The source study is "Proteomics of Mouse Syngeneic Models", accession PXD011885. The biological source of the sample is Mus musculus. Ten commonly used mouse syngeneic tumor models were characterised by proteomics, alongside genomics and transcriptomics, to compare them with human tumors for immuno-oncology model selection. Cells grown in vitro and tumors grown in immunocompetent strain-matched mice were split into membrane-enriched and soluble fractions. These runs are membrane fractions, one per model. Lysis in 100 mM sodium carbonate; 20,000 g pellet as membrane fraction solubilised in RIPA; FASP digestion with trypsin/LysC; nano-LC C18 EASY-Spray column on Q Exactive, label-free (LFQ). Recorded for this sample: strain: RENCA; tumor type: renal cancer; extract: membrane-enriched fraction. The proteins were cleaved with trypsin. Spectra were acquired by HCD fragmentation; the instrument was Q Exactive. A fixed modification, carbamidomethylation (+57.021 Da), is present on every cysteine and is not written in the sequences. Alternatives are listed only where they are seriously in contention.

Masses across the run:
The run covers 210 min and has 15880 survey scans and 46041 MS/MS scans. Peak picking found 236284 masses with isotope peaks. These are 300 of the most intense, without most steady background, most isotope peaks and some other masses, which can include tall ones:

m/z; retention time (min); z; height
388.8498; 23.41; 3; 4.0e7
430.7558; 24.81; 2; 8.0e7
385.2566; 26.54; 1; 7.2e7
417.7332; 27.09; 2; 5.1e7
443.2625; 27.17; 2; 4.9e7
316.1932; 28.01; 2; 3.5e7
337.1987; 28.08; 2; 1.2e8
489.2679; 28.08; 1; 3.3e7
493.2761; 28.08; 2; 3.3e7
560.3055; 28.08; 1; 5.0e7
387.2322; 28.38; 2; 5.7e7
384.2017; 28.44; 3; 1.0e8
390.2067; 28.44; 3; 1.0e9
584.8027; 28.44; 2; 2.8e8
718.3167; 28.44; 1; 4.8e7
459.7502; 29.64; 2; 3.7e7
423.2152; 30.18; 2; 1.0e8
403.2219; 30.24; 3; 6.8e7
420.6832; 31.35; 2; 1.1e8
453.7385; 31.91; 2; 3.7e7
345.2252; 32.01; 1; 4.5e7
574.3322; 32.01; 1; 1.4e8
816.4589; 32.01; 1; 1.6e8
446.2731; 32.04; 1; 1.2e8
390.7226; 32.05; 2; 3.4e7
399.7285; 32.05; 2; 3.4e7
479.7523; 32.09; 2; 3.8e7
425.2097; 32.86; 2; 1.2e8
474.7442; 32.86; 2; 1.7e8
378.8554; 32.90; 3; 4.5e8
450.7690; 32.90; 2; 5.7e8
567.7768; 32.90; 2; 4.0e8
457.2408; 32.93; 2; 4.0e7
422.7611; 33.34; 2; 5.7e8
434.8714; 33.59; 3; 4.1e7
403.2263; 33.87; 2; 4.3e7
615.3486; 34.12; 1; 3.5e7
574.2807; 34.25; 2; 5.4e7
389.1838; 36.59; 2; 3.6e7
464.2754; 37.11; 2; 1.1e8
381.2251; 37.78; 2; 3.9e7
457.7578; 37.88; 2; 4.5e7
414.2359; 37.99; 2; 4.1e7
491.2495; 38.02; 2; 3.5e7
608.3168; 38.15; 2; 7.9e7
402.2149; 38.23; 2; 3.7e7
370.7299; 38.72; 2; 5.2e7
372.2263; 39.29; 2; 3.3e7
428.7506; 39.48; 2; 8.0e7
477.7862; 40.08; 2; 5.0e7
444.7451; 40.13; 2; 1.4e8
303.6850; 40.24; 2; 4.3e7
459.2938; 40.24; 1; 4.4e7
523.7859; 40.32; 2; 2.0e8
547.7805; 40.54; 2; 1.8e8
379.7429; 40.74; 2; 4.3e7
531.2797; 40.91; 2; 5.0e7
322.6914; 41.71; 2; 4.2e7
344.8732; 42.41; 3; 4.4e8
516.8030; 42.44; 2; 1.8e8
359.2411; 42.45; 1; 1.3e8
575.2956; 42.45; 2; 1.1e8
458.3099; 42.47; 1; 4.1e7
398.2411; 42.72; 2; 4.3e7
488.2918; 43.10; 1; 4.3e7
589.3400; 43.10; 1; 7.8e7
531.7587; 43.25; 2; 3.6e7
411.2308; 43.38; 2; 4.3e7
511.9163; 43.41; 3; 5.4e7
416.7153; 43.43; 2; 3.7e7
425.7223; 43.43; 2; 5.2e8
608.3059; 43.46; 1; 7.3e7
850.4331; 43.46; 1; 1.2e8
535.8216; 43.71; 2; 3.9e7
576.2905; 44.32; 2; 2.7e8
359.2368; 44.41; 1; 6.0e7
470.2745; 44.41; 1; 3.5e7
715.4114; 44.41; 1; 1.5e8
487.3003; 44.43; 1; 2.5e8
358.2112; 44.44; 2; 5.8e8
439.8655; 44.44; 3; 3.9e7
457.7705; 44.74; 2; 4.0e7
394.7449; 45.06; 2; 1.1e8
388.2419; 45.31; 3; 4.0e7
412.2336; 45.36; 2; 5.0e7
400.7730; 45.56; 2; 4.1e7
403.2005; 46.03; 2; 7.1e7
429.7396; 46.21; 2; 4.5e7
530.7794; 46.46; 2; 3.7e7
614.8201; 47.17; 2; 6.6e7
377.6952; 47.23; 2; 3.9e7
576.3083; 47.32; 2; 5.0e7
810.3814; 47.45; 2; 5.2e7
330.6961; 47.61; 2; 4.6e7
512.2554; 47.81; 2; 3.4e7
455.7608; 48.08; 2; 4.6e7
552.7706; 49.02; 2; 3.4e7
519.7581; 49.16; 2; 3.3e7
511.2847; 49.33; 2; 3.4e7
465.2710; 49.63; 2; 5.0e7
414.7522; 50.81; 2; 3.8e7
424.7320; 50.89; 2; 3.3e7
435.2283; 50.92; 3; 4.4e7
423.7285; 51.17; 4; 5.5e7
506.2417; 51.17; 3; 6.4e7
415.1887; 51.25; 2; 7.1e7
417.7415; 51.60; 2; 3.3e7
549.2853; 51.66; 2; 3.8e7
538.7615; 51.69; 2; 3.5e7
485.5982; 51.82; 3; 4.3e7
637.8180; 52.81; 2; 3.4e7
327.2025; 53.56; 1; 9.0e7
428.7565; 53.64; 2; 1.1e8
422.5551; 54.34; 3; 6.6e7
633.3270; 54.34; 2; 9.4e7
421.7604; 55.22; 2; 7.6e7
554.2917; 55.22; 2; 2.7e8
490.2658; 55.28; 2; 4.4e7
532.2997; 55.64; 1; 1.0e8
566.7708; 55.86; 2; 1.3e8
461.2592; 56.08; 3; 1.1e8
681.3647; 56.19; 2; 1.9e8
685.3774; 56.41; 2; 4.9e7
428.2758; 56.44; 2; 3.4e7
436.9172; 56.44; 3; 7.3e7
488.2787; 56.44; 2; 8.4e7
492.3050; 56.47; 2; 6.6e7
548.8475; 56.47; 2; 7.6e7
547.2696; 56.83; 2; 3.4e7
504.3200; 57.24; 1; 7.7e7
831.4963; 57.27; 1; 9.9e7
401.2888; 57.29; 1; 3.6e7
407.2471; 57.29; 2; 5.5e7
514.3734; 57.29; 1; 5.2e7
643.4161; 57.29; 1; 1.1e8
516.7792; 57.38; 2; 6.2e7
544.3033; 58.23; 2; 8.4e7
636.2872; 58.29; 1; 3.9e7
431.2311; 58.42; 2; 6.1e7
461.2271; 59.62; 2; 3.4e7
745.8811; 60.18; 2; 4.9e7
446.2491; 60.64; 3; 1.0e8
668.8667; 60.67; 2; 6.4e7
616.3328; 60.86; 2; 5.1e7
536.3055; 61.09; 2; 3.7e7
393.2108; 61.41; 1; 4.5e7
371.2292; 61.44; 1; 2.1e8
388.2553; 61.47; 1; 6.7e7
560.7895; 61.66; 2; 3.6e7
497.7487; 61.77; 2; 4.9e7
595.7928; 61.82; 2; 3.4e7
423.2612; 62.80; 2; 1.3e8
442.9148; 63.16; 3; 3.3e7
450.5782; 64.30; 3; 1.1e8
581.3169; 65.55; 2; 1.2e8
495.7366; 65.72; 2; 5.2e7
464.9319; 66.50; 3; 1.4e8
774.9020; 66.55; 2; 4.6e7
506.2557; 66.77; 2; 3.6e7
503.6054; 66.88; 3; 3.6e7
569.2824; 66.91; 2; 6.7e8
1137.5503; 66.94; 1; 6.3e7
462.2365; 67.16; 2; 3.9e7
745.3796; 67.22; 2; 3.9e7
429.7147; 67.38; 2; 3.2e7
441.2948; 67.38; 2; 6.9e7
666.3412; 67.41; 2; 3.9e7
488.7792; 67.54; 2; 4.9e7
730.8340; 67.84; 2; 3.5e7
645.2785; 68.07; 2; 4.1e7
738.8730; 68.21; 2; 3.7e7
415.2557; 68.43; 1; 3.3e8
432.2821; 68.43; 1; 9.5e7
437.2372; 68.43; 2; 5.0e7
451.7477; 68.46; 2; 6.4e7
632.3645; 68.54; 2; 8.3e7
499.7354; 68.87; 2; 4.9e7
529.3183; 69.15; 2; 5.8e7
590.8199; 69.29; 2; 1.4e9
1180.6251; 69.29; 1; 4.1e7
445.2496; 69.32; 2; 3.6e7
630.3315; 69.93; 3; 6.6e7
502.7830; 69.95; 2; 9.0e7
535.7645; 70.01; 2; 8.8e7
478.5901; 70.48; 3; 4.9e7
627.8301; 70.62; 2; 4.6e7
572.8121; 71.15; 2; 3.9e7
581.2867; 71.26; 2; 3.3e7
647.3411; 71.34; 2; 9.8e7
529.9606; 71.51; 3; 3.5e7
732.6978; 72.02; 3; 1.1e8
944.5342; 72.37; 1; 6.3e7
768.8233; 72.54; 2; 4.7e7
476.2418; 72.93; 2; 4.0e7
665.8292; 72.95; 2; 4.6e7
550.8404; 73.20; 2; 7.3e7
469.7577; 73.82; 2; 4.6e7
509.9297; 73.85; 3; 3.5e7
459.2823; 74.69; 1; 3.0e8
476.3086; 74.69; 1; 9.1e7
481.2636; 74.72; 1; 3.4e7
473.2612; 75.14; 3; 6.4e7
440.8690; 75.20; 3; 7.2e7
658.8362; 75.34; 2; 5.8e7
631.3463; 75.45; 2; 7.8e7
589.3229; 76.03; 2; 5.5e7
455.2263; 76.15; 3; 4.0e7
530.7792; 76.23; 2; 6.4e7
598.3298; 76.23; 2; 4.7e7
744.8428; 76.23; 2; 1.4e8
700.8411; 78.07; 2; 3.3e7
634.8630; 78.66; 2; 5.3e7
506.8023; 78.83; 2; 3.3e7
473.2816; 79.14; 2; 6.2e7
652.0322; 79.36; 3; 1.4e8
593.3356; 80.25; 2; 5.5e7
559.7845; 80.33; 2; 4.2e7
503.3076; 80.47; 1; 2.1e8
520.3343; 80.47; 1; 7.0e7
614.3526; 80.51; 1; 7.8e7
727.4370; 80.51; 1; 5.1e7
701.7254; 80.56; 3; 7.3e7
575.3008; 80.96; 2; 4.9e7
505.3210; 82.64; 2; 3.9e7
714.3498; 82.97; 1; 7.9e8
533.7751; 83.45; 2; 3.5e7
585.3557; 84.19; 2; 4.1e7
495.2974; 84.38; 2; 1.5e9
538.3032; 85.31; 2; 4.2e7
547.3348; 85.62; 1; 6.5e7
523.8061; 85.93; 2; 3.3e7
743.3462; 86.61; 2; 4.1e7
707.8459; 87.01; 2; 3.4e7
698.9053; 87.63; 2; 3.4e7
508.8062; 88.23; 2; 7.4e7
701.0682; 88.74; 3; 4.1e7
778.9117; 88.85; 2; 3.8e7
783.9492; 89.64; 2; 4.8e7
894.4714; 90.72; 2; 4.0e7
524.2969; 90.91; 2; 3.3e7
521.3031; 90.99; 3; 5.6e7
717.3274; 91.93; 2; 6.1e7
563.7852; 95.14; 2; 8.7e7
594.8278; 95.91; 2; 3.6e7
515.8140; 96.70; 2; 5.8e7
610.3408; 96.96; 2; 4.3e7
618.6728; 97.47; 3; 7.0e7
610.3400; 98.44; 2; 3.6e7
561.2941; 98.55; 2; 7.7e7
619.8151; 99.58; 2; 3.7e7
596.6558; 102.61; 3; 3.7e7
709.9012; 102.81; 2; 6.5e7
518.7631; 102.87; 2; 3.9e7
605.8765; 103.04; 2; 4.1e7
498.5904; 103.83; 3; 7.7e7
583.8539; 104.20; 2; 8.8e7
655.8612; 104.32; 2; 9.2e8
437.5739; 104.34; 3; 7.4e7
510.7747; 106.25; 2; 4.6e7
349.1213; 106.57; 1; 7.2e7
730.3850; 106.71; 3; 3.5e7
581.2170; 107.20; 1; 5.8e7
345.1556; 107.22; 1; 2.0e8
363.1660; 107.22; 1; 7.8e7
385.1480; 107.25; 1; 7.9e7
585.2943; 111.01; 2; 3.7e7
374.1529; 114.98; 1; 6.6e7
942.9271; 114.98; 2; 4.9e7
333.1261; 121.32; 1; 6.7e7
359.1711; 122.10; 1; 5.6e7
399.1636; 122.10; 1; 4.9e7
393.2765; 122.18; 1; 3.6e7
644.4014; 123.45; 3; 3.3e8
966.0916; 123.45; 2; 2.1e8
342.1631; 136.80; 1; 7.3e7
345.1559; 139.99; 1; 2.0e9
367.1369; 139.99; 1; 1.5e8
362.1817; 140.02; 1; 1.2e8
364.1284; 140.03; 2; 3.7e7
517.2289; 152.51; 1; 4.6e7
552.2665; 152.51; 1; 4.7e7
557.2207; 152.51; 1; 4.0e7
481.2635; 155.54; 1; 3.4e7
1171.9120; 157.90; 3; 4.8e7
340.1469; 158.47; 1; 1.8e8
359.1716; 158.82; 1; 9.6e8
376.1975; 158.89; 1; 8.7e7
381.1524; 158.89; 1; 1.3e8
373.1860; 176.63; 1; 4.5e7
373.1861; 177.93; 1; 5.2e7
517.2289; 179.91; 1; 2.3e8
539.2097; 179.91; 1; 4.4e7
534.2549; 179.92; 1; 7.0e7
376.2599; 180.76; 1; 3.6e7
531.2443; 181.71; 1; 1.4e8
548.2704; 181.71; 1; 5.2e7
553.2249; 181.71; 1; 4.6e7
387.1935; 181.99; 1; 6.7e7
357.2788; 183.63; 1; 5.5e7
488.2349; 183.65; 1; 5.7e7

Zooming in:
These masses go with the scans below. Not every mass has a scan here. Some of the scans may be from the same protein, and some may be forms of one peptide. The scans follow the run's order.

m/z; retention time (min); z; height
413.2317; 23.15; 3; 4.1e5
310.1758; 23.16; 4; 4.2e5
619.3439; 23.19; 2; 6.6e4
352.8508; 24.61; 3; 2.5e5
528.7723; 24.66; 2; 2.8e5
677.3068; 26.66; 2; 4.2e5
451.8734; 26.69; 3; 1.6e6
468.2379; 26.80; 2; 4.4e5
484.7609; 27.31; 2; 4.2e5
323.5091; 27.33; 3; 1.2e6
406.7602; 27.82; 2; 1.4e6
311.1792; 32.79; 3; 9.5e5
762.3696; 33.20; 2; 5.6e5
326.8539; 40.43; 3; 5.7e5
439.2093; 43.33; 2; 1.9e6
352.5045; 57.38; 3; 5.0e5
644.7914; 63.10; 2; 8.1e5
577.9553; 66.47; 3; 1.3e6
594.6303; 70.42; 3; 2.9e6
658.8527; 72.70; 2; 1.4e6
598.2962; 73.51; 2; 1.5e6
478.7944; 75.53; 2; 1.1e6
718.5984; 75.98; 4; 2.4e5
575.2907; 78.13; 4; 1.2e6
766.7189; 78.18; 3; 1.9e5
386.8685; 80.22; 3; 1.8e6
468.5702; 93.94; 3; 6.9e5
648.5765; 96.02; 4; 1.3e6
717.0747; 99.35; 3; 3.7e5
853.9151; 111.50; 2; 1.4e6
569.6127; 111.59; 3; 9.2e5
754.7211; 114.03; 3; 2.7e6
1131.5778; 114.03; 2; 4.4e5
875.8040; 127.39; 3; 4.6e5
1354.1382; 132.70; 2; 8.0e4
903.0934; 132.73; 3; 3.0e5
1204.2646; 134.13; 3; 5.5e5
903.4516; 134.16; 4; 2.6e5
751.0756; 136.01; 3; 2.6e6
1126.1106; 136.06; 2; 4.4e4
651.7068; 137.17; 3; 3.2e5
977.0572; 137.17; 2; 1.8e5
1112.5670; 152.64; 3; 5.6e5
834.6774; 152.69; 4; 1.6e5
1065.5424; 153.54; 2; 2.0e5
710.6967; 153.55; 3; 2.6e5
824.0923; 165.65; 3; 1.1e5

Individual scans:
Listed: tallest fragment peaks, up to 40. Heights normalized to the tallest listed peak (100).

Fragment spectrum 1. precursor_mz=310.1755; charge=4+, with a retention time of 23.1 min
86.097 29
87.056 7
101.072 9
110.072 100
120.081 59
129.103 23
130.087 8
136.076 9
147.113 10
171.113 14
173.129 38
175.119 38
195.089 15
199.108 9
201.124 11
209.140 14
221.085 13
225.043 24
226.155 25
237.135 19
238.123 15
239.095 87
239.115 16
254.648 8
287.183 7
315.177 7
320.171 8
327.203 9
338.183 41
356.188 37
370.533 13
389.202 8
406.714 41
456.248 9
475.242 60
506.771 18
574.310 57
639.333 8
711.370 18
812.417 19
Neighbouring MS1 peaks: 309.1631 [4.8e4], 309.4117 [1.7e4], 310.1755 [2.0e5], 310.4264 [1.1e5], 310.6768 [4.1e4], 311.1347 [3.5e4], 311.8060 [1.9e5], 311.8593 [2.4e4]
Peak assignments: Imm-H (110.072); Imm-Y (136.076); internal PT-CO (171.113); internal TV-CO (173.129); y1 (175.119); internal PT (199.108); internal TV (201.124); internal HV-CO (209.140); b2 (226.155); internal HV (237.135); y3 2+ (238.123); internal TH (239.115); y2-H2O (320.171); b3 (327.203); y2 (338.183); y5 2+ (356.188); y9 3+ (370.533); y6 2+ (406.714); y7 2+ (456.248); y3 (475.242); y8 2+ (506.771); y4 (574.310); y5 (711.370); y6 (812.417)
Ranking: {"KPTVTHVHYR": 0.99}

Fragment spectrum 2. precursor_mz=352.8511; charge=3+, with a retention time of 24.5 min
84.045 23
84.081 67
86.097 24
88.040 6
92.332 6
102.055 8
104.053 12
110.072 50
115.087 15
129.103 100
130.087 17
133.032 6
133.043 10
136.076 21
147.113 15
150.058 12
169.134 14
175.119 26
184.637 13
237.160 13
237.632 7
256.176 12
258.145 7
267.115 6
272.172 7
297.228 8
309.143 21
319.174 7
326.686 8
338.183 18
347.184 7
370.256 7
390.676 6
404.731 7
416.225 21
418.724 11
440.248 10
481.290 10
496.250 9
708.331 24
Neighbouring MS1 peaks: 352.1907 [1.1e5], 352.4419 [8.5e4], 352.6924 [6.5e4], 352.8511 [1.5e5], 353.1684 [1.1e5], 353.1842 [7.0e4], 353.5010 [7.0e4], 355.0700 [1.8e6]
Peak assignments: Imm-Q-NH3 (84.045); Imm-C(cam) (133.043); y1 (175.119); b2 (256.176); y3 (319.174); y4 (416.225); b4 (481.290)
Ranking: {"RVPQCPSGR": 0.90}

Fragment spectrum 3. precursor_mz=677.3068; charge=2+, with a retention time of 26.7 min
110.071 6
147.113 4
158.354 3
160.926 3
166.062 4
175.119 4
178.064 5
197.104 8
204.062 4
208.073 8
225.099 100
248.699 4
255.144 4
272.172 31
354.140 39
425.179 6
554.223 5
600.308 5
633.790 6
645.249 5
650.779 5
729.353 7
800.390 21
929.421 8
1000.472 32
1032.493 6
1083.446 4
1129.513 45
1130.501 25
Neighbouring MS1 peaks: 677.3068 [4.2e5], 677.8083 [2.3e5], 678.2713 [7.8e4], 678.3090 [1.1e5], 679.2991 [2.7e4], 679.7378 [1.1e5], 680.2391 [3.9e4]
Peak assignments: Imm-H (110.071); y1 (175.119); a2 (197.104); b2 (225.099); y2-NH3 (255.144); y2 (272.172); b3 (354.140); b4 (425.179); b5 (554.223); y5 (600.308); y11 2+ (633.790); y6 (729.353); y7 (800.390); y9 (1000.472); y10 (1129.513)
Ranking: {"SHEAEAEQAEPR": 0.99}

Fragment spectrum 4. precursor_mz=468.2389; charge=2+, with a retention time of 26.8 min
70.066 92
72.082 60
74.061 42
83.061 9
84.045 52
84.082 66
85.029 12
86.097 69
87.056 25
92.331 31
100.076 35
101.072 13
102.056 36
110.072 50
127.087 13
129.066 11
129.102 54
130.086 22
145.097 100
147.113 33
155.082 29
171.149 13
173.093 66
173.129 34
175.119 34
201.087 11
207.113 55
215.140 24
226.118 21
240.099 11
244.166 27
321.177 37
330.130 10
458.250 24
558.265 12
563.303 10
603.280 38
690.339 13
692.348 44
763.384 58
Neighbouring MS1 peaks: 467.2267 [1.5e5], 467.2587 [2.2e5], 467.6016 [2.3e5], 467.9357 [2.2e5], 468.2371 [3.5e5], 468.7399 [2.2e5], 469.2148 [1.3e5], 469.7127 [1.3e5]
Peak assignments: Imm-T (74.061); Imm-E-H2O (84.045); Imm-K-NH3 (84.082); Imm-L/I (86.097); Imm-E (102.056); y1-H2O (129.102); y1-NH3 (130.086); a2 (145.097); y1 (147.113); b2-H2O (155.082); b2 (173.093); b3-H2O (226.118); y3 (321.177); internal AEE (330.130); y5 (563.303); y6 (692.348); y7 (763.384)
Ranking: {"ATAEEISSK": 0.99}

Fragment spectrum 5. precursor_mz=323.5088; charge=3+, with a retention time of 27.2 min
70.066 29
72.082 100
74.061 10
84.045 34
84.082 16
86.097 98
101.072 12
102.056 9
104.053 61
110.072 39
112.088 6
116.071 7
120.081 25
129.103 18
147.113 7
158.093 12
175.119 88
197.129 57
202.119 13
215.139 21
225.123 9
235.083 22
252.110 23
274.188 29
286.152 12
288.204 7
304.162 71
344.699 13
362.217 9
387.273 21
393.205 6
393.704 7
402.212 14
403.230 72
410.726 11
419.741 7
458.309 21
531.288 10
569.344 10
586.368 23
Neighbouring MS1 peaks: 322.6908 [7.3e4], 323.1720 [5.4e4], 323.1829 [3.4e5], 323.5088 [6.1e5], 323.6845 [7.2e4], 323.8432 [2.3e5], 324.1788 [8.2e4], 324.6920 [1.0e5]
Peak assignments: Imm-V (72.082); Imm-Q-NH3 (84.045); Imm-L/I (86.097); Imm-Q (101.072); Imm-M (104.053); Imm-H (110.072); Imm-R-NH3 (112.088); y1-NH3 (158.093); y1 (175.119); internal NH (252.110); y2 (274.188); y6 2+ (362.217); y3 (387.273); y7-NH3 2+ (410.726); y4 (458.309); y5-NH3 (569.344); y5 (586.368)
Ranking: {"MNHQALVR": 0.99}

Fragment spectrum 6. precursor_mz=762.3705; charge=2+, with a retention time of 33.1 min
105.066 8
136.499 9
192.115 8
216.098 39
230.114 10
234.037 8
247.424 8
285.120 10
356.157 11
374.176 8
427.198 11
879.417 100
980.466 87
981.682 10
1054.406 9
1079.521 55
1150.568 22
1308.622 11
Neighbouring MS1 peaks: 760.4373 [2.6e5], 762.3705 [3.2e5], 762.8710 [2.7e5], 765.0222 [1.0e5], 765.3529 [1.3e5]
Peak assignments: b2 (216.098); internal SAA (230.114); b3-H2O (285.120); b4-H2O (356.157); b5-H2O (427.198); y9 (879.417); y10 (980.466); y11 (1079.521); y12 (1150.568); y14 (1308.622)
Ranking: {"SQSAAVTPSSSTSSAR": 0.90}

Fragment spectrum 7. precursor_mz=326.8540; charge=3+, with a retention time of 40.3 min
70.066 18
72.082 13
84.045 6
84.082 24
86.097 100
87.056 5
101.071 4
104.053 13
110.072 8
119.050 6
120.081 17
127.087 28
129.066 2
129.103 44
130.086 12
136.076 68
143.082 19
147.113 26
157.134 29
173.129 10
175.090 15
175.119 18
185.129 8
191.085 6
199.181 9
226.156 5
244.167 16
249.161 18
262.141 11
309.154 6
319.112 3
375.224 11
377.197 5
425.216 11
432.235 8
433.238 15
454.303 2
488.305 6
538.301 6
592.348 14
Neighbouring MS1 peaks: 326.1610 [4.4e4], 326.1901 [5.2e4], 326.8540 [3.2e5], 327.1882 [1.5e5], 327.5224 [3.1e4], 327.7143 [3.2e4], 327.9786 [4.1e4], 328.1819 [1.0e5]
Peak assignments: Imm-P (70.066); Imm-K-NH3 (84.082); Imm-L/I (86.097); Imm-M (104.053); y1-H2O (129.103); y1-NH3 (130.086); Imm-Y (136.076); y1 (147.113); a2 (157.134); b2 (185.129); y2-H2O (226.156); y2 (244.167); y5 (592.348)
Ranking: {"ALAMGYKPK": 0.99}

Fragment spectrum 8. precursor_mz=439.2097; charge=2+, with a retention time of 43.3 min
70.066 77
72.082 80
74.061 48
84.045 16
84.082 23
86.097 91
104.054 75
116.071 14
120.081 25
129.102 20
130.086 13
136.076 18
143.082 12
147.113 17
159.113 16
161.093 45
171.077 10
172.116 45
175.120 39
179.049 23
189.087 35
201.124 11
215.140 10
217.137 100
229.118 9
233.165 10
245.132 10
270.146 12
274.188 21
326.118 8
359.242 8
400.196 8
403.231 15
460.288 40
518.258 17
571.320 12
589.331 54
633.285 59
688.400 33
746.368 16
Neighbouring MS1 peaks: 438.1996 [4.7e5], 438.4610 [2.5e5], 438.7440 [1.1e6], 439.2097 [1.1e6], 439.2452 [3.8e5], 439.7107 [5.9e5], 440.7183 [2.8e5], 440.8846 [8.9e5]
Peak assignments: Imm-V (72.082); Imm-E-H2O (84.045); Imm-L/I (86.097); Imm-M (104.054); y1 (175.120); internal ID-CO (201.124); a2 (217.137); internal ID (229.118); b2 (245.132); y2 (274.188); y3 (403.231); y4 (518.258); y5 (633.285); y6 (746.368)
Ranking: {"MIDDEVR": 0.99}

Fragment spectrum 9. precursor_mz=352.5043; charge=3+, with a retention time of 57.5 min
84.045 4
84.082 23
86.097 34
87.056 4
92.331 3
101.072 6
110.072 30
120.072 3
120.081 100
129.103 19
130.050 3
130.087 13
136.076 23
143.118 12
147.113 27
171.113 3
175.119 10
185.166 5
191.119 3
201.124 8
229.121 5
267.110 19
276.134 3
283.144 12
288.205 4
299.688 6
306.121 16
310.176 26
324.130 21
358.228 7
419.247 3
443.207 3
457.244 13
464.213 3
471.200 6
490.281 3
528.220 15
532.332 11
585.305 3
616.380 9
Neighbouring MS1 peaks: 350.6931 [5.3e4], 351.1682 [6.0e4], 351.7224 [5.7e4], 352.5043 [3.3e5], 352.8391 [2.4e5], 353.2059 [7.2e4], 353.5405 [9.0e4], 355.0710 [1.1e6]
Peak assignments: Imm-E-H2O (84.045); Imm-K-NH3 (84.082); Imm-H (110.072); Imm-F (120.081); y1-H2O (129.103); y1-NH3 (130.087); Imm-Y (136.076); y1 (147.113); b2 (267.110); internal FGA (276.134); b3-H2O (306.121); y2 (310.176); b3 (324.130); a4 (443.207); y3 (457.244); b4 (471.200); b5 (528.220); y5 (585.305)
Ranking: {"HEGFGAFYK": 0.99}

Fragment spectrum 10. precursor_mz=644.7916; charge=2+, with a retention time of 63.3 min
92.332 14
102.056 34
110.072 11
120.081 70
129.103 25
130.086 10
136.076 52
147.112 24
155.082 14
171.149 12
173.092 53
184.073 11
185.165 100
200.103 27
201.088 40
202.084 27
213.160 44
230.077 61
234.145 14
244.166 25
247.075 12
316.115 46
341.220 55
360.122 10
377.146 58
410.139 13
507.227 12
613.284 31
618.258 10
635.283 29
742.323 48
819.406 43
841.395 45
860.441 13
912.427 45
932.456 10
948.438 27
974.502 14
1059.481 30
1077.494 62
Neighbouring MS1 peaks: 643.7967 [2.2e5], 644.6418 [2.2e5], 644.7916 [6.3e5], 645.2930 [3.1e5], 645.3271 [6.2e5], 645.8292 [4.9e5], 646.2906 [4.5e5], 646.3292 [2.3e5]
Peak assignments: Imm-E (102.056); Imm-F (120.081); y1-H2O (129.103); y1-NH3 (130.086); Imm-Y (136.076); y1 (147.112); a2 (202.084); b2 (230.077); y2 (234.145); b3-NH3 (360.122); b3 (377.146); y5 (613.284); y6 (742.323); y7 (841.395); y8 (912.427)
Ranking: {"NDFAVESYESK": 0.99}
Another precursor seems to contribute: LVEEAIQCAEK/2 at m/z 645.33, with b2 (213.160); y4 (507.227); y5 (635.283); y7 (819.406); y9 (1077.494)

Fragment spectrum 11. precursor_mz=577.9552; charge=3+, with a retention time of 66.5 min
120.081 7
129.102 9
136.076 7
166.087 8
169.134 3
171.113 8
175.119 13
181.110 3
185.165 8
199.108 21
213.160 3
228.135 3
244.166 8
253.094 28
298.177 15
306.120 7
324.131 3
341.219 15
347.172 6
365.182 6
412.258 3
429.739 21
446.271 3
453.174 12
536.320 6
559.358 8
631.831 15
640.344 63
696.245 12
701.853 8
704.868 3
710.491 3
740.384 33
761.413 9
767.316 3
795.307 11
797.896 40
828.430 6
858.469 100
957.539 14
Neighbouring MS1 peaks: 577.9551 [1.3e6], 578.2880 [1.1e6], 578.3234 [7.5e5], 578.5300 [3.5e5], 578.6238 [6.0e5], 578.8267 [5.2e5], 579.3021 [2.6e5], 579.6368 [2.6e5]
Peak assignments: Imm-F (120.081); Imm-Y (136.076); internal PT-CO (171.113); y1 (175.119); internal PT (199.108); b2 (253.094); b3-H2O (306.120); b3 (324.131); b4 (453.174); y4 (536.320); y10-NH3 2+ (631.831); y10 2+ (640.344); y11 2+ (704.868); y12 2+ (740.384); y13 2+ (797.896); y6 (828.430)
Ranking: {"HDAEPPTRYETLFR": 0.99}

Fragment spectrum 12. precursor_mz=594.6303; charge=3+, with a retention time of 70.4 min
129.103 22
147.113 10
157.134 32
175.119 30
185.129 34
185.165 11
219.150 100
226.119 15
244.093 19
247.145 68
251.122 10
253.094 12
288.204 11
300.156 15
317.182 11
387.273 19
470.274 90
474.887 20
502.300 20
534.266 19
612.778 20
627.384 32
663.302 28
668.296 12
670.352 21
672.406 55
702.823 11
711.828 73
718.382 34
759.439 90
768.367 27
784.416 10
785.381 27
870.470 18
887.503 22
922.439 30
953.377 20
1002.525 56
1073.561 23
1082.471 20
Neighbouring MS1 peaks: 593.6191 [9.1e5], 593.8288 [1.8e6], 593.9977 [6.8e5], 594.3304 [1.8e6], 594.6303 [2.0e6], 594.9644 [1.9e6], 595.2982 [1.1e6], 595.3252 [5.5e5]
Peak assignments: y1 (175.119); a2 (219.150); b2 (247.145); internal HD (253.094); y4 (470.274); y13 3+ (474.887); y11 2+ (612.778); y12 2+ (663.302); y6 (670.352); y13-H2O 2+ (702.823); y13 2+ (711.828); y14 2+ (768.367); y7 (785.381); y8 (922.439); y9 (1082.471)
Ranking: {"FVLPTAACHDAEPPTR": 0.99}

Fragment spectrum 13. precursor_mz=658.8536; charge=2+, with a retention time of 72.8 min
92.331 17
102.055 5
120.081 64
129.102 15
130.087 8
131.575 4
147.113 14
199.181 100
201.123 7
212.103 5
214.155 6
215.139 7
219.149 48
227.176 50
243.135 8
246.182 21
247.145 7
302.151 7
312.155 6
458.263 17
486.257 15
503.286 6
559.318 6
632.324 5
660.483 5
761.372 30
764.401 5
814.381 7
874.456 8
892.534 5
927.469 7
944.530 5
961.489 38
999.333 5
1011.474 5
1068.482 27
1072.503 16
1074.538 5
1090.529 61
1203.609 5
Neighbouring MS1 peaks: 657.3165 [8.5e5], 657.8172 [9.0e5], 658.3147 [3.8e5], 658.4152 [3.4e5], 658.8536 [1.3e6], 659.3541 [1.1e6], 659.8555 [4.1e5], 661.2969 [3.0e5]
Peak assignments: Imm-E (102.055); y1-H2O (129.102); y1-NH3 (130.087); y1 (147.113); a2 (199.181); internal SL (201.123); internal LE-CO (215.139); b2 (227.176); internal LE (243.135); y2 (246.182); y4-NH3 (486.257); y4 (503.286); y5 (632.324); y6 (761.372); y7 (874.456); y8 (961.489); y9 (1090.529); y10 (1203.609)
Ranking: {"LLESLEEQEVK": 0.99}

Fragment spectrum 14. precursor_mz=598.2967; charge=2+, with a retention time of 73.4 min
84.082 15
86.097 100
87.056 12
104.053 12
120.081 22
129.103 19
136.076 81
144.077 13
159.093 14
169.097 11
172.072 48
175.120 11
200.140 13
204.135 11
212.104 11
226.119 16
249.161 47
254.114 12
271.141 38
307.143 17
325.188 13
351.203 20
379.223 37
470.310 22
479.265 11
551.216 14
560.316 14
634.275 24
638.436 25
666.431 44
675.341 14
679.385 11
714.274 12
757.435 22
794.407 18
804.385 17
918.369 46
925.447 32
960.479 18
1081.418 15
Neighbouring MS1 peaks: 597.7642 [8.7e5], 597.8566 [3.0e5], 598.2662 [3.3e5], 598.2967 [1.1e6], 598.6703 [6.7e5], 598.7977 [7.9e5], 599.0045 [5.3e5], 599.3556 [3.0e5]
Peak assignments: Imm-K-NH3 (84.082); a1 (87.056); Imm-M (104.053); Imm-F (120.081); y1-H2O (129.103); a2 (144.077); b2 (172.072); y2 (204.135); b3-NH3 (254.114); b3 (271.141); y3 (351.203); y4 (479.265); y6 (679.385); y7 (794.407); y8 (925.447)
Ranking: {"NGVMDTVQFGK": 0.99}
Another precursor seems to contribute: RVTIPVPAGVEDGQTVR/3 at m/z 598.67, with y1 (175.120); b4 (470.310); y5 (560.316); b6 (666.431); y6 (675.341); y7 (804.385); y9 (960.479)

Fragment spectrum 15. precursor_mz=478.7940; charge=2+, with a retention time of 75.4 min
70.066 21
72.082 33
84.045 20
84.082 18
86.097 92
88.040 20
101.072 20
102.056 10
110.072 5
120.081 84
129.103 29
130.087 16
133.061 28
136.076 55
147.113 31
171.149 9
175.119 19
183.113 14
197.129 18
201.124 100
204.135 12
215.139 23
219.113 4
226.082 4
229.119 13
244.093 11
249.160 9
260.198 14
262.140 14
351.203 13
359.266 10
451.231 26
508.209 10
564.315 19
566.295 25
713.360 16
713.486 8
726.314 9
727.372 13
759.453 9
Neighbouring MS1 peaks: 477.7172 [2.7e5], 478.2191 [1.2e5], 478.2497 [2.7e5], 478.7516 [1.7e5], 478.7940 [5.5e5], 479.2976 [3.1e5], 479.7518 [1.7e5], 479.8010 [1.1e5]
Peak assignments: Imm-V (72.082); Imm-Q-NH3 (84.045); Imm-K-NH3 (84.082); Imm-L/I (86.097); a1 (88.040); Imm-Q (101.072); y1-H2O (129.103); y1-NH3 (130.087); y1 (147.113); b2-H2O (226.082); b2 (244.093); y2 (260.198); y3 (359.266)
Ranking: {"DQQLLVLK": 0.98}

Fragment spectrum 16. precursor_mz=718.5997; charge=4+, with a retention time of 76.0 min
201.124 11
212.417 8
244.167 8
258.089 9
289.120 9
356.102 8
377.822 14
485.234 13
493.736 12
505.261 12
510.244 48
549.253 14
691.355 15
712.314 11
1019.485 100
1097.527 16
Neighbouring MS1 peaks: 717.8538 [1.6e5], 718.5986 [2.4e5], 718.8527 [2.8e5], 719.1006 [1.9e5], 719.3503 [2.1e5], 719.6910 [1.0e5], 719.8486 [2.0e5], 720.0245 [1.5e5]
Peak assignments: internal IS (201.124); internal PC (258.089); y5 (505.261); y10 2+ (510.244); b9 2+ (549.253); y7 (691.355); y10 (1019.485)
Ranking: {"LWTHTSDQQVSAISNPSPCASVTAEGK": 0.60}

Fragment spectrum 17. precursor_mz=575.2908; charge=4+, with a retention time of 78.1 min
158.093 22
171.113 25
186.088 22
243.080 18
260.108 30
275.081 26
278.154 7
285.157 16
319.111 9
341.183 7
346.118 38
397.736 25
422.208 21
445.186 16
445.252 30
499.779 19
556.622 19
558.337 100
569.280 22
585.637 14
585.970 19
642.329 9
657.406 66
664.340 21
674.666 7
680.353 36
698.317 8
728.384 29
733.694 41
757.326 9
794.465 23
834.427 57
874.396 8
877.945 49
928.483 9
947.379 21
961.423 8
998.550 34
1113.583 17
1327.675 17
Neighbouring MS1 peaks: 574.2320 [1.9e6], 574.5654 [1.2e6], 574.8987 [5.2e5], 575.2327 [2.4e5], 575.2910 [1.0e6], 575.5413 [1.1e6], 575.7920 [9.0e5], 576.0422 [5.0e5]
Peak assignments: y1-NH3 (158.093); internal AV (171.113); internal NA (186.088); b2 (260.108); internal CN (275.081); internal NAV (285.157); internal PDK (341.183); internal CNA (346.118); y7 2+ (397.736); b4 (445.186); y4 (445.252); y9 2+ (499.779); y15 3+ (556.622); y5 (558.337); y16 3+ (585.637); y16 3+ isotope (585.970); y18 3+ (642.329); y6 (657.406); y12 2+ (664.340); y19 3+ (680.353); y13 2+ (728.384); y20 3+ (733.694); y7 (794.465); y15 2+ (834.427); y16 2+ (877.945); y9 (998.550); y10 (1113.583); y12 (1327.675)
Ranking: {"VCNAVSPDKDVDGFHVINVGR": 0.99}

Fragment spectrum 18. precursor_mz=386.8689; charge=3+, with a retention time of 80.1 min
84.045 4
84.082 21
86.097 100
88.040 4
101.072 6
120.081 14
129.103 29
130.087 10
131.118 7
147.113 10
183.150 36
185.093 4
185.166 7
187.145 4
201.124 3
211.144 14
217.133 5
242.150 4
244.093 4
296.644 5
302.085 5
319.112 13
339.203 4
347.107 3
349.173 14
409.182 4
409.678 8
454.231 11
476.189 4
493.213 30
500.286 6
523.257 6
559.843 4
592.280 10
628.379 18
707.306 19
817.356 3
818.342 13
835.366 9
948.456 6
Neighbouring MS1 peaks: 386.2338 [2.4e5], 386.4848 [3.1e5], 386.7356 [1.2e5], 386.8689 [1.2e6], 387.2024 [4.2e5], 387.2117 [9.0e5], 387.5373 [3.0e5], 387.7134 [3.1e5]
Peak assignments: Imm-E-H2O (84.045); Imm-K-NH3 (84.082); Imm-L/I (86.097); Imm-D (88.040); y1-H2O (129.103); y1-NH3 (130.087); y1 (147.113); a2 (201.124); y9 3+ (349.173); y9 2+ (523.257)
Ranking: {"IDIDPEETVK": 0.60}

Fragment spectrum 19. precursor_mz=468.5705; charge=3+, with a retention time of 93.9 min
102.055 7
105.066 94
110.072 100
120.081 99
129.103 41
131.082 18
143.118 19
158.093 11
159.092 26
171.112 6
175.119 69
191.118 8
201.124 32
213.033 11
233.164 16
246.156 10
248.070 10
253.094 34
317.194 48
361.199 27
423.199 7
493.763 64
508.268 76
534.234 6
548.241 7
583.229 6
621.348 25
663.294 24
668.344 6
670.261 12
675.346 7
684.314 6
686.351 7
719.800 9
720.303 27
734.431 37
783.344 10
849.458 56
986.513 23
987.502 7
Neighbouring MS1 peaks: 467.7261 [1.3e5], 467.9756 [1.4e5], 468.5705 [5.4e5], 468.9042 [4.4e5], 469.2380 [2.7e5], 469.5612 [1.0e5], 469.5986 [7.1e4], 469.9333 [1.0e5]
Peak assignments: Imm-H (110.072); Imm-F (120.081); internal AV-CO (143.118); y1-NH3 (158.093); Imm-W (159.092); internal AV (171.112); y1 (175.119); b2 (248.070); internal HD (253.094); y2 (361.199); internal AVHD (423.199); y7 2+ (493.763); y3 (508.268); y4 (621.348); b6 (670.261); y5 (734.431); b7 (783.344); y6 (849.458); y7 (986.513)
Ranking: {"SCAVHDLIFWR": 0.99}

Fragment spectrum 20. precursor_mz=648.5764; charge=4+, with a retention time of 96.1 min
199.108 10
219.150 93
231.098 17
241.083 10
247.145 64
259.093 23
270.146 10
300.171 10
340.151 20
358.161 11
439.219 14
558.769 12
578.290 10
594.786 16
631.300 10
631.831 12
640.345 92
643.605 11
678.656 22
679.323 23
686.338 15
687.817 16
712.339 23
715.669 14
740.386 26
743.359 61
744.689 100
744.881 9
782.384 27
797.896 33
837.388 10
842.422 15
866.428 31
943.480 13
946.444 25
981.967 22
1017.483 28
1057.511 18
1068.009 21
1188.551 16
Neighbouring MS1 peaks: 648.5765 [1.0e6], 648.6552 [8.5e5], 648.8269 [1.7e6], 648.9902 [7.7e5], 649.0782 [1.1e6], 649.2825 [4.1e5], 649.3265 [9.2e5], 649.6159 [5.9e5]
Compared with scan 12, the neutral mass is about 809.41 Da heavier. The peaks in common include that scan's b2. Moved by the same mass, divided by the ion's charge: scan 12's y11 2+ to 1017.483 (y17 2+ here), y12 2+ to 1068.009 (y18 2+ here), y13 3+ to 744.689 (y19 3+ here).
Peak assignments: internal PT (199.108); a2 (219.150); internal ET (231.098); b2 (247.145); internal PTA (270.146); y19 4+ (558.769); y15 3+ (631.300); y10-NH3 2+ (631.831); y10 2+ (640.345); y17 3+ (678.656); y18 3+ (712.339); y12 2+ (740.386); y19 3+ (744.689); y20 3+ (782.384); y13 2+ (797.896); b8-H2O (842.422); y14 2+ (866.428); y15 2+ (946.444); y16 2+ (981.967); y17 2+ (1017.483); y18 2+ (1068.009)
Ranking: {"FVLPTAACHDAEPPTRYETLFR": 0.90}

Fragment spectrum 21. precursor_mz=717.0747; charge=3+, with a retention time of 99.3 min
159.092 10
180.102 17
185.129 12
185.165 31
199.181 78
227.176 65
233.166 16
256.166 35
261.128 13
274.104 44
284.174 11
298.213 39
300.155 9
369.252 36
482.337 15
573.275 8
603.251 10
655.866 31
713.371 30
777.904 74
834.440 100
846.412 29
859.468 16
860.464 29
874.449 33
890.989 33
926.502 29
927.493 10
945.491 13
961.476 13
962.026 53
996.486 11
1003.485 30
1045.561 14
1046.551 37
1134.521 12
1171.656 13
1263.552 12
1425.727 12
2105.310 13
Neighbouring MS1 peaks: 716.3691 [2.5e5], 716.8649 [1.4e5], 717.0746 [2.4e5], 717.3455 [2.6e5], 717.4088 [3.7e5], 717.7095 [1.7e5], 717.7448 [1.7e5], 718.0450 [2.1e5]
Peak assignments: internal LA (185.129); a2 (199.181); b2 (227.176); internal LAA (256.166); b3 (298.213); b4 (369.252); b5 (482.337); y13 2+ (655.866); y14 2+ (713.371); y15 2+ (777.904); y16 2+ (834.440); y17 2+ (890.989); y18 2+ (926.502); y19 2+ (962.026); y14 (1425.727)
Ranking: {"LLAALLEDEGGNGRPLLQAAK": 0.90}

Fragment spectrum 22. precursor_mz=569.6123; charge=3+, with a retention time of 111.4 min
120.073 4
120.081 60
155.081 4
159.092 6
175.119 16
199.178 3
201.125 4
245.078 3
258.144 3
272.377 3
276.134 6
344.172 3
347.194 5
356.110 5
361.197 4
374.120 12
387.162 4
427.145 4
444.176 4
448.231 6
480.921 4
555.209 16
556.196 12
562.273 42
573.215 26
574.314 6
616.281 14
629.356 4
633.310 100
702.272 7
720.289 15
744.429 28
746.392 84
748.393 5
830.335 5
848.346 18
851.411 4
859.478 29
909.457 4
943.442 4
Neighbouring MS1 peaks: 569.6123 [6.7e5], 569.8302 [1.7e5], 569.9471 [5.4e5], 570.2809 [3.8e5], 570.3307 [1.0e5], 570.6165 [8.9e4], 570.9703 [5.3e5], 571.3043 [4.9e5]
Peak assignments: Imm-F (120.081); Imm-W (159.092); y1 (175.119); internal DE (245.078); internal FQ (276.134); y2-NH3 (344.172); internal DEE-H2O (356.110); y2 (361.197); internal DEE (374.120); b4-NH3 (427.145); b4 (444.176); y3 (448.231); b5-H2O (555.209); b5-NH3 (556.196); y4 (562.273); b5 (573.215); y5-NH3 (616.281); y5 (633.310); b6-H2O (702.272); b6 (720.289); y6 (746.392); b7-H2O (830.335); b7 (848.346); y7 (859.478)
Ranking: {"QADEEFQILANSWR": 0.99}

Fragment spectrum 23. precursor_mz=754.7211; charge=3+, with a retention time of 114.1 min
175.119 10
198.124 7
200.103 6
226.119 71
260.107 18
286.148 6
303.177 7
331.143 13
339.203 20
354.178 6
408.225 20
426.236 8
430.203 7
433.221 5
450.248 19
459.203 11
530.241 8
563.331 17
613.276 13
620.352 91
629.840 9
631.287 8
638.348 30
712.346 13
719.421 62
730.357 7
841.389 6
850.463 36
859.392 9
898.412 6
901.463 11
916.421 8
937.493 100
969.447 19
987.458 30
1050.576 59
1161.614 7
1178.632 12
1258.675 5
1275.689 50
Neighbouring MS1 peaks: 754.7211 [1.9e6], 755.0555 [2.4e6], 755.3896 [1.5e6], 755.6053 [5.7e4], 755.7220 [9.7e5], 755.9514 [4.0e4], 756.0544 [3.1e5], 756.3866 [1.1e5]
Peak assignments: y1 (175.119); internal PQ-CO (198.124); internal QA (200.103); internal PQ (226.119); b2 (260.107); y2-NH3 (286.148); y2 (303.177); b3 (331.143); internal PQL (339.203); internal GAPQ (354.178); internal PQLS (426.236); y3-NH3 (433.221); y3 (450.248); b4 (459.203); b5 (530.241); y4 (563.331); b6-H2O (613.276); y5 (620.352); y11-NH3 2+ (629.840); b6 (631.287); y11 2+ (638.348); b7-H2O (712.346); y6 (719.421); b7 (730.357); b8-H2O (841.389); y7 (850.463); b8 (859.392); b9-H2O (898.412); b9 (916.421); y8 (937.493); b10-H2O (969.447); b10 (987.458); y9 (1050.576); y10-NH3 (1161.614); y10 (1178.632); y11 (1275.689)
Ranking: {"MQAQATVEGAPQLSMVGLFQR": 0.99}

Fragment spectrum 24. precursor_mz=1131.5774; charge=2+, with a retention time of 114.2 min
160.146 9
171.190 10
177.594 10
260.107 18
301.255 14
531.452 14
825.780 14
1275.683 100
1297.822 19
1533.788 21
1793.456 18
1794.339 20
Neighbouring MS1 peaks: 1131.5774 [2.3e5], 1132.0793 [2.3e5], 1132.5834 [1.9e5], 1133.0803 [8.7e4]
Peak assignments: b2 (260.107); y11 (1275.683)
Ranking: {"MQAQATVEGAPQLSMVGLFQR": 0.60}

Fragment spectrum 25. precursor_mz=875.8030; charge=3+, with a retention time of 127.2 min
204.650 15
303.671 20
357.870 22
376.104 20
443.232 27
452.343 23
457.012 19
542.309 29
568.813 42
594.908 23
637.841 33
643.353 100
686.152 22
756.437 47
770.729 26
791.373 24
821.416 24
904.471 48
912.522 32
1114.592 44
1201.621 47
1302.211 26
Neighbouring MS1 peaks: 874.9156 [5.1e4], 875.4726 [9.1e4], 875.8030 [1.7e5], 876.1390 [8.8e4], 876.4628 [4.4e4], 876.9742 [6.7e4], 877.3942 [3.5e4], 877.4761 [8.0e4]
Peak assignments: no ion series assigned
Ranking: unidentified
Several fragments fit a peptide of similar m/z: IPADVDPLTITSSLSSDGVLTVNGPR/3 at m/z 875.47, with y6 (643.353); y7 (756.437); y9 (912.522); y11 (1114.592); y12 (1201.621)

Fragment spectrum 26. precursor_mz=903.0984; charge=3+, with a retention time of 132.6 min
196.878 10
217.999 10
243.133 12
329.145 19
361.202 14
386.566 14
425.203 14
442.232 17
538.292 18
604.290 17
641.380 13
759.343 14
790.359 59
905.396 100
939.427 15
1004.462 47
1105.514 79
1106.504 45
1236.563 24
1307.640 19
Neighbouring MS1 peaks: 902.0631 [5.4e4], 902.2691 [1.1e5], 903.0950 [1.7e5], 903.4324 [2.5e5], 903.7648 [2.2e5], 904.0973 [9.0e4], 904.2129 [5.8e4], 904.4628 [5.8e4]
Peak assignments: b3 (329.145); y2 (361.202); b4-NH3 (425.203); b4 (442.232); b5-NH3 (538.292); y4 (604.290); y5 (790.359); y6 (905.396); y7 (1004.462); y8 (1105.514); y9 (1236.563)
Ranking: {"QAELILQSIDSDGTMTVDWNEWR": 0.90}

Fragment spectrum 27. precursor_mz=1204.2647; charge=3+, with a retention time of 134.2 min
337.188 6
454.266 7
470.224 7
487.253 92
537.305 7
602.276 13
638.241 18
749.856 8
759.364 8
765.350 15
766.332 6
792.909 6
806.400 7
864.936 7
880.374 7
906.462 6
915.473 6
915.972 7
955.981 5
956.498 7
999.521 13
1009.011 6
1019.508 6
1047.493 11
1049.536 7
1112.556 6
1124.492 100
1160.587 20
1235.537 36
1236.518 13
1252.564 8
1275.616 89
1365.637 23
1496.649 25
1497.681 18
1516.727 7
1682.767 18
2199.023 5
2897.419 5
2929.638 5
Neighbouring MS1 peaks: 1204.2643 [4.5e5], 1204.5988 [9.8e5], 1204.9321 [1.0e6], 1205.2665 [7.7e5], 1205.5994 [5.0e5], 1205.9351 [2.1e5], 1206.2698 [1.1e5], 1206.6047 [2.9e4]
Peak assignments: internal PGSIV (454.266); y4-NH3 (470.224); y4 (487.253); y5 (602.276); b14-H2O 2+ (749.856); y6 (765.350); b15-H2O 2+ (806.400); b16 2+ (864.936); y7 (880.374); b17-H2O 2+ (906.462); b17 2+ (915.473); b17 2+ isotope (915.972); b18-H2O 2+ (955.981); b18-NH3 2+ (956.498); b19-H2O 2+ (999.521); a9 (1019.508); b9 (1047.493); b20-NH3 2+ (1049.536); y9 (1124.492); b10 (1160.587); y10-NH3 (1235.537); y10 (1252.564); b11 (1275.616); y11 (1365.637); y12 (1496.649); b14 (1516.727); y14 (1682.767)
Ranking: {"YCVRPNSGIIDPGSIVTVSVMLQPFDYDPNEK": 0.90}

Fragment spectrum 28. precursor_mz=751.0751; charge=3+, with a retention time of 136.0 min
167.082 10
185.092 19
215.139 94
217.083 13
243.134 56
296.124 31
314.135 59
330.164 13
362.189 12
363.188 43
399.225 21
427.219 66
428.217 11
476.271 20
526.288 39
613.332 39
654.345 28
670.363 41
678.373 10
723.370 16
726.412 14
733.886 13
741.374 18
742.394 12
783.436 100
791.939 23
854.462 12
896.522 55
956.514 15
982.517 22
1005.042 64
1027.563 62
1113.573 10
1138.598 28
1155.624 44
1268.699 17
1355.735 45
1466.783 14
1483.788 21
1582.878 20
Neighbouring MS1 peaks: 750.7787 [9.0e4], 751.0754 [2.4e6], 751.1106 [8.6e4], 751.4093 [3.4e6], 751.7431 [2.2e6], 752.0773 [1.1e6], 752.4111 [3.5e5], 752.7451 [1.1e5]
Peak assignments: internal PS-H2O (167.082); internal PS (185.092); a2 (215.139); internal SE (217.083); b2 (243.134); internal EPS-H2O (296.124); internal EPS (314.135); internal SEI (330.164); y3 (363.188); a4 (399.225); b4 (427.219); y4 (476.271); internal PSEIV (526.288); y5 (613.332); internal PSEIVQ (654.345); y18 3+ (670.363); y12 2+ (678.373); y6 (726.412); y13-NH3 2+ (733.886); y13 2+ (742.394); y7 (783.436); y14 2+ (791.939); y8 (896.522); y17 2+ (956.514); y18 2+ (1005.042); y9 (1027.563); y10-NH3 (1138.598); y10 (1155.624); y11 (1268.699); y12 (1355.735); y13-NH3 (1466.783); y13 (1483.788); y14 (1582.878)
Ranking: {"IEPSEIVQSLQMLGLHISEK": 0.99}

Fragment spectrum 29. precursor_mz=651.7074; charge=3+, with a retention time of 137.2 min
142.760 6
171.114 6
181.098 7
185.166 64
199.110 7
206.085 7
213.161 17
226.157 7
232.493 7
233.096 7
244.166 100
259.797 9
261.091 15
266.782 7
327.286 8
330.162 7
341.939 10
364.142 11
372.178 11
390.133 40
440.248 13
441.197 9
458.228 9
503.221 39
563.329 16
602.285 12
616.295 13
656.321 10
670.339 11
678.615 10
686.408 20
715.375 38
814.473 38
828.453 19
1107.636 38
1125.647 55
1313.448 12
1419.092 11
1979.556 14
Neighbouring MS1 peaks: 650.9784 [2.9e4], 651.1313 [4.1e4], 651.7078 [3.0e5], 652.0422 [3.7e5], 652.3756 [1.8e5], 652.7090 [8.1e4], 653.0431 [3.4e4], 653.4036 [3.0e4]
Peak assignments: internal PT-CO (171.114); internal PT-H2O (181.098); a2 (185.166); internal PT (199.110); b2 (213.161); y2-H2O (226.157); internal ME-CO (233.096); y2 (244.166); internal ME (261.091); internal EEL (372.178); internal MEE (390.133); internal PTLQ (440.248); internal LQTD (458.228); y10 2+ (563.329); b5 (602.285); internal PTLQTD (656.321); y6 (686.408); b6 (715.375); y7 (814.473); b7 (828.453); y10-H2O (1107.636); y10 (1125.647)
Ranking: {"LVMEELLPTLQTDLLPK": 0.90}

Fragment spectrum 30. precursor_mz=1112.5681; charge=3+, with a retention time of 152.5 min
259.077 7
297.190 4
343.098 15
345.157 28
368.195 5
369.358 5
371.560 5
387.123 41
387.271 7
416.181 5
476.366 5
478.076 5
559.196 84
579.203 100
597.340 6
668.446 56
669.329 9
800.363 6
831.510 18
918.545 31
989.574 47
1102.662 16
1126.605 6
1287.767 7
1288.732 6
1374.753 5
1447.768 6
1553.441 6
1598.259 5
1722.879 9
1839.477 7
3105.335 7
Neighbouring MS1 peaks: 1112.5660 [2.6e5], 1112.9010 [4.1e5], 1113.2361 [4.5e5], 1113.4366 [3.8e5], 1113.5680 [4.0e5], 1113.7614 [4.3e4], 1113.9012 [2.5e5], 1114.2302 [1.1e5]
Peak assignments: internal VNPG (368.195); y3 (387.271); b4 (416.181); internal PGVMVL (597.340); y6 (668.446); b7 (669.329); b8 (800.363); y7 (831.510); y8 (918.545); y9 (989.574); y10 (1102.662); y12 (1287.767); y13 (1447.768); y16 (1722.879)
Ranking: {"DSVNPGVMVLLSCGALSSTCGQLASYPLALVR": 0.90}

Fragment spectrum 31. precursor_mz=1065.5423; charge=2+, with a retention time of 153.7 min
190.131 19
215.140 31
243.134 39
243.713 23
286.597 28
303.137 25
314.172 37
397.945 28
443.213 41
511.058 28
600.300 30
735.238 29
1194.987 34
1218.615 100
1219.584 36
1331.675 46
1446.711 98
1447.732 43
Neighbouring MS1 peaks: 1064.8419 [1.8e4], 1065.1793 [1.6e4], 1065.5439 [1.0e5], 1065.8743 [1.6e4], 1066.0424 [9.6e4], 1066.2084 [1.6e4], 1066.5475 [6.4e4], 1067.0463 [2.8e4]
Peak assignments: a2 (215.140); b2 (243.134); b3 (314.172); b4 (443.213); y10 (1218.615); y11 (1331.675); y12 (1446.711)
Ranking: {"IEAELQDICNDVLELLDK": 0.90}

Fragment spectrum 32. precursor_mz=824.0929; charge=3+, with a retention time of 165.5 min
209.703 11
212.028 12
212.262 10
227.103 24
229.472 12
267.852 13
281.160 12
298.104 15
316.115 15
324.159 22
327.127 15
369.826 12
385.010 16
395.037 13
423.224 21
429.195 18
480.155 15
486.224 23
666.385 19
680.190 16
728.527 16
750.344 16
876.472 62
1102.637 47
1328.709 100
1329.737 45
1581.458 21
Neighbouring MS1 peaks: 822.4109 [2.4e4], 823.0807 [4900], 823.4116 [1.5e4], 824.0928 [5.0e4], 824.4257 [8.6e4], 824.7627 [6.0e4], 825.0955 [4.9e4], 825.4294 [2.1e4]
Peak assignments: b3-H2O (298.104); b3 (316.115); internal PPE (324.159); internal PPEV (423.224); b4 (429.195); b5 (486.224); y9 (1102.637); y11 (1328.709)
Ranking: {"(+42.01)-ASDLGFSPPEVPEPTFLENLLR": 0.60}

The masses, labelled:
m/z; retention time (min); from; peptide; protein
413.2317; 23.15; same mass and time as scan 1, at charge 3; KPTVTHVHYR; Lpgat1
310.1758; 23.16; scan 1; KPTVTHVHYR; Lpgat1
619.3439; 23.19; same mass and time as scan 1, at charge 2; KPTVTHVHYR; Lpgat1
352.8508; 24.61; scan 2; RVPQCPSGR; Adrm1
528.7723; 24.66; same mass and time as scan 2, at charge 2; RVPQCPSGR; Adrm1
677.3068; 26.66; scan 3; SHEAEAEQAEPR; Manbal
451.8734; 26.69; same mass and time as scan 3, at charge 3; SHEAEAEQAEPR; Manbal
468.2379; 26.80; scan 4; ATAEEISSK; Decr1
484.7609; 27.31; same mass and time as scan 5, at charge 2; MNHQALVR; Bpnt2
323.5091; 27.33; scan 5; MNHQALVR; Bpnt2
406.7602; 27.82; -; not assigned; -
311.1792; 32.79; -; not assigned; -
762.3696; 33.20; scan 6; SQSAAVTPSSSTSSAR; Adrm1
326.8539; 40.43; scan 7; ALAMGYKPK; Hadhb
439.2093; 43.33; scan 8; MIDDEVR; Afg3l2
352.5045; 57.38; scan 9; HEGFGAFYK; Slc25a24
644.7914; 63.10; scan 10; NDFAVESYESK; Niban1
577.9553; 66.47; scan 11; HDAEPPTRYETLFR; Slc25a24
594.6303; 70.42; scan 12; FVLPTAACHDAEPPTR; Slc25a24
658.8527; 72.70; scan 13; LLESLEEQEVK; Ankrd46
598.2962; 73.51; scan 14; NGVMDTVQFGK; Apool
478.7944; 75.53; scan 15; DQQLLVLK; Lpgat1
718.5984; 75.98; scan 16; LWTHTSDQQVSAISNPSPCASVTAEGK (uncertain); Ndc1, if the peptide is right
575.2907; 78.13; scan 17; VCNAVSPDKDVDGFHVINVGR; Mthfd2
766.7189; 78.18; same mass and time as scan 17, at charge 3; VCNAVSPDKDVDGFHVINVGR; Mthfd2
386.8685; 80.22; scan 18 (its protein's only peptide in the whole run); IDIDPEETVK (uncertain); Rad23b, if the peptide is right (rests on one peptide)
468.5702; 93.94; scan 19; SCAVHDLIFWR; Rtn3
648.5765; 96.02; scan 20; FVLPTAACHDAEPPTRYETLFR; Slc25a24
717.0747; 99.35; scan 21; LLAALLEDEGGNGRPLLQAAK; Tln1
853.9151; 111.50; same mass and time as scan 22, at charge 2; QADEEFQILANSWR; Magt1
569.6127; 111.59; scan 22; QADEEFQILANSWR; Magt1
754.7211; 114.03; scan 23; MQAQATVEGAPQLSMVGLFQR; Slc25a24
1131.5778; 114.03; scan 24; MQAQATVEGAPQLSMVGLFQR (uncertain); Slc25a24, if the peptide is right
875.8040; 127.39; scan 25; not assigned; -
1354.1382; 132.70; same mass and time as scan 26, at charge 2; QAELILQSIDSDGTMTVDWNEWR; Slc25a24
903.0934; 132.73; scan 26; QAELILQSIDSDGTMTVDWNEWR; Slc25a24
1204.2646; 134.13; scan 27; YCVRPNSGIIDPGSIVTVSVMLQPFDYDPNEK; Vapa
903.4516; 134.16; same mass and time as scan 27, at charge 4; YCVRPNSGIIDPGSIVTVSVMLQPFDYDPNEK; Vapa
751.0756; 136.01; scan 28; IEPSEIVQSLQMLGLHISEK; Slc25a24
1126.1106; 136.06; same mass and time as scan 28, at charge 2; IEPSEIVQSLQMLGLHISEK; Slc25a24
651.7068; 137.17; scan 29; LVMEELLPTLQTDLLPK; Niban1
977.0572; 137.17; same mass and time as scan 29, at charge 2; LVMEELLPTLQTDLLPK; Niban1
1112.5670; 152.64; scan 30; DSVNPGVMVLLSCGALSSTCGQLASYPLALVR; Slc25a24
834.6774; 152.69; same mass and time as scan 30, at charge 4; DSVNPGVMVLLSCGALSSTCGQLASYPLALVR; Slc25a24
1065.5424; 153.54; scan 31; IEAELQDICNDVLELLDK; Ywhab
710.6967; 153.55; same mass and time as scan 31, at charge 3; IEAELQDICNDVLELLDK; Ywhab
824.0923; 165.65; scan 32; (+42.01)-ASDLGFSPPEVPEPTFLENLLR (uncertain); Manbal, if the peptide is right

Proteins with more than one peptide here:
- Scans 1 and 15: 2 peptides of Acyl-CoA:lysophosphatidylglycerol acyltransferase 1 (Lpgat1, Q91YX5). These scans cover residues 157-164 and 276-285 of its 370 residues.
- Scans 2 and 6: 2 peptides of Proteasomal ubiquitin receptor ADRM1 (Adrm1, Q9JKV1). These scans cover residues 84-92 and 211-226 of its 407 residues.
- Scans 9, 11, 12, 20, 23, 26, 28 and 30: 8 peptides of Mitochondrial adenyl nucleotide antiporter SLC25A24 (Slc25a24, Q8BMD8). These scans cover residues 8-29, 106-148, 335-343, 377-408 and 411-431 of its 475 residues. Scan 24 may belong here too.
- Scans 10 and 29: 2 peptides of Protein Niban 1 (Niban1, Q3UW53). These scans cover residues 95-105 and 243-259 of its 926 residues.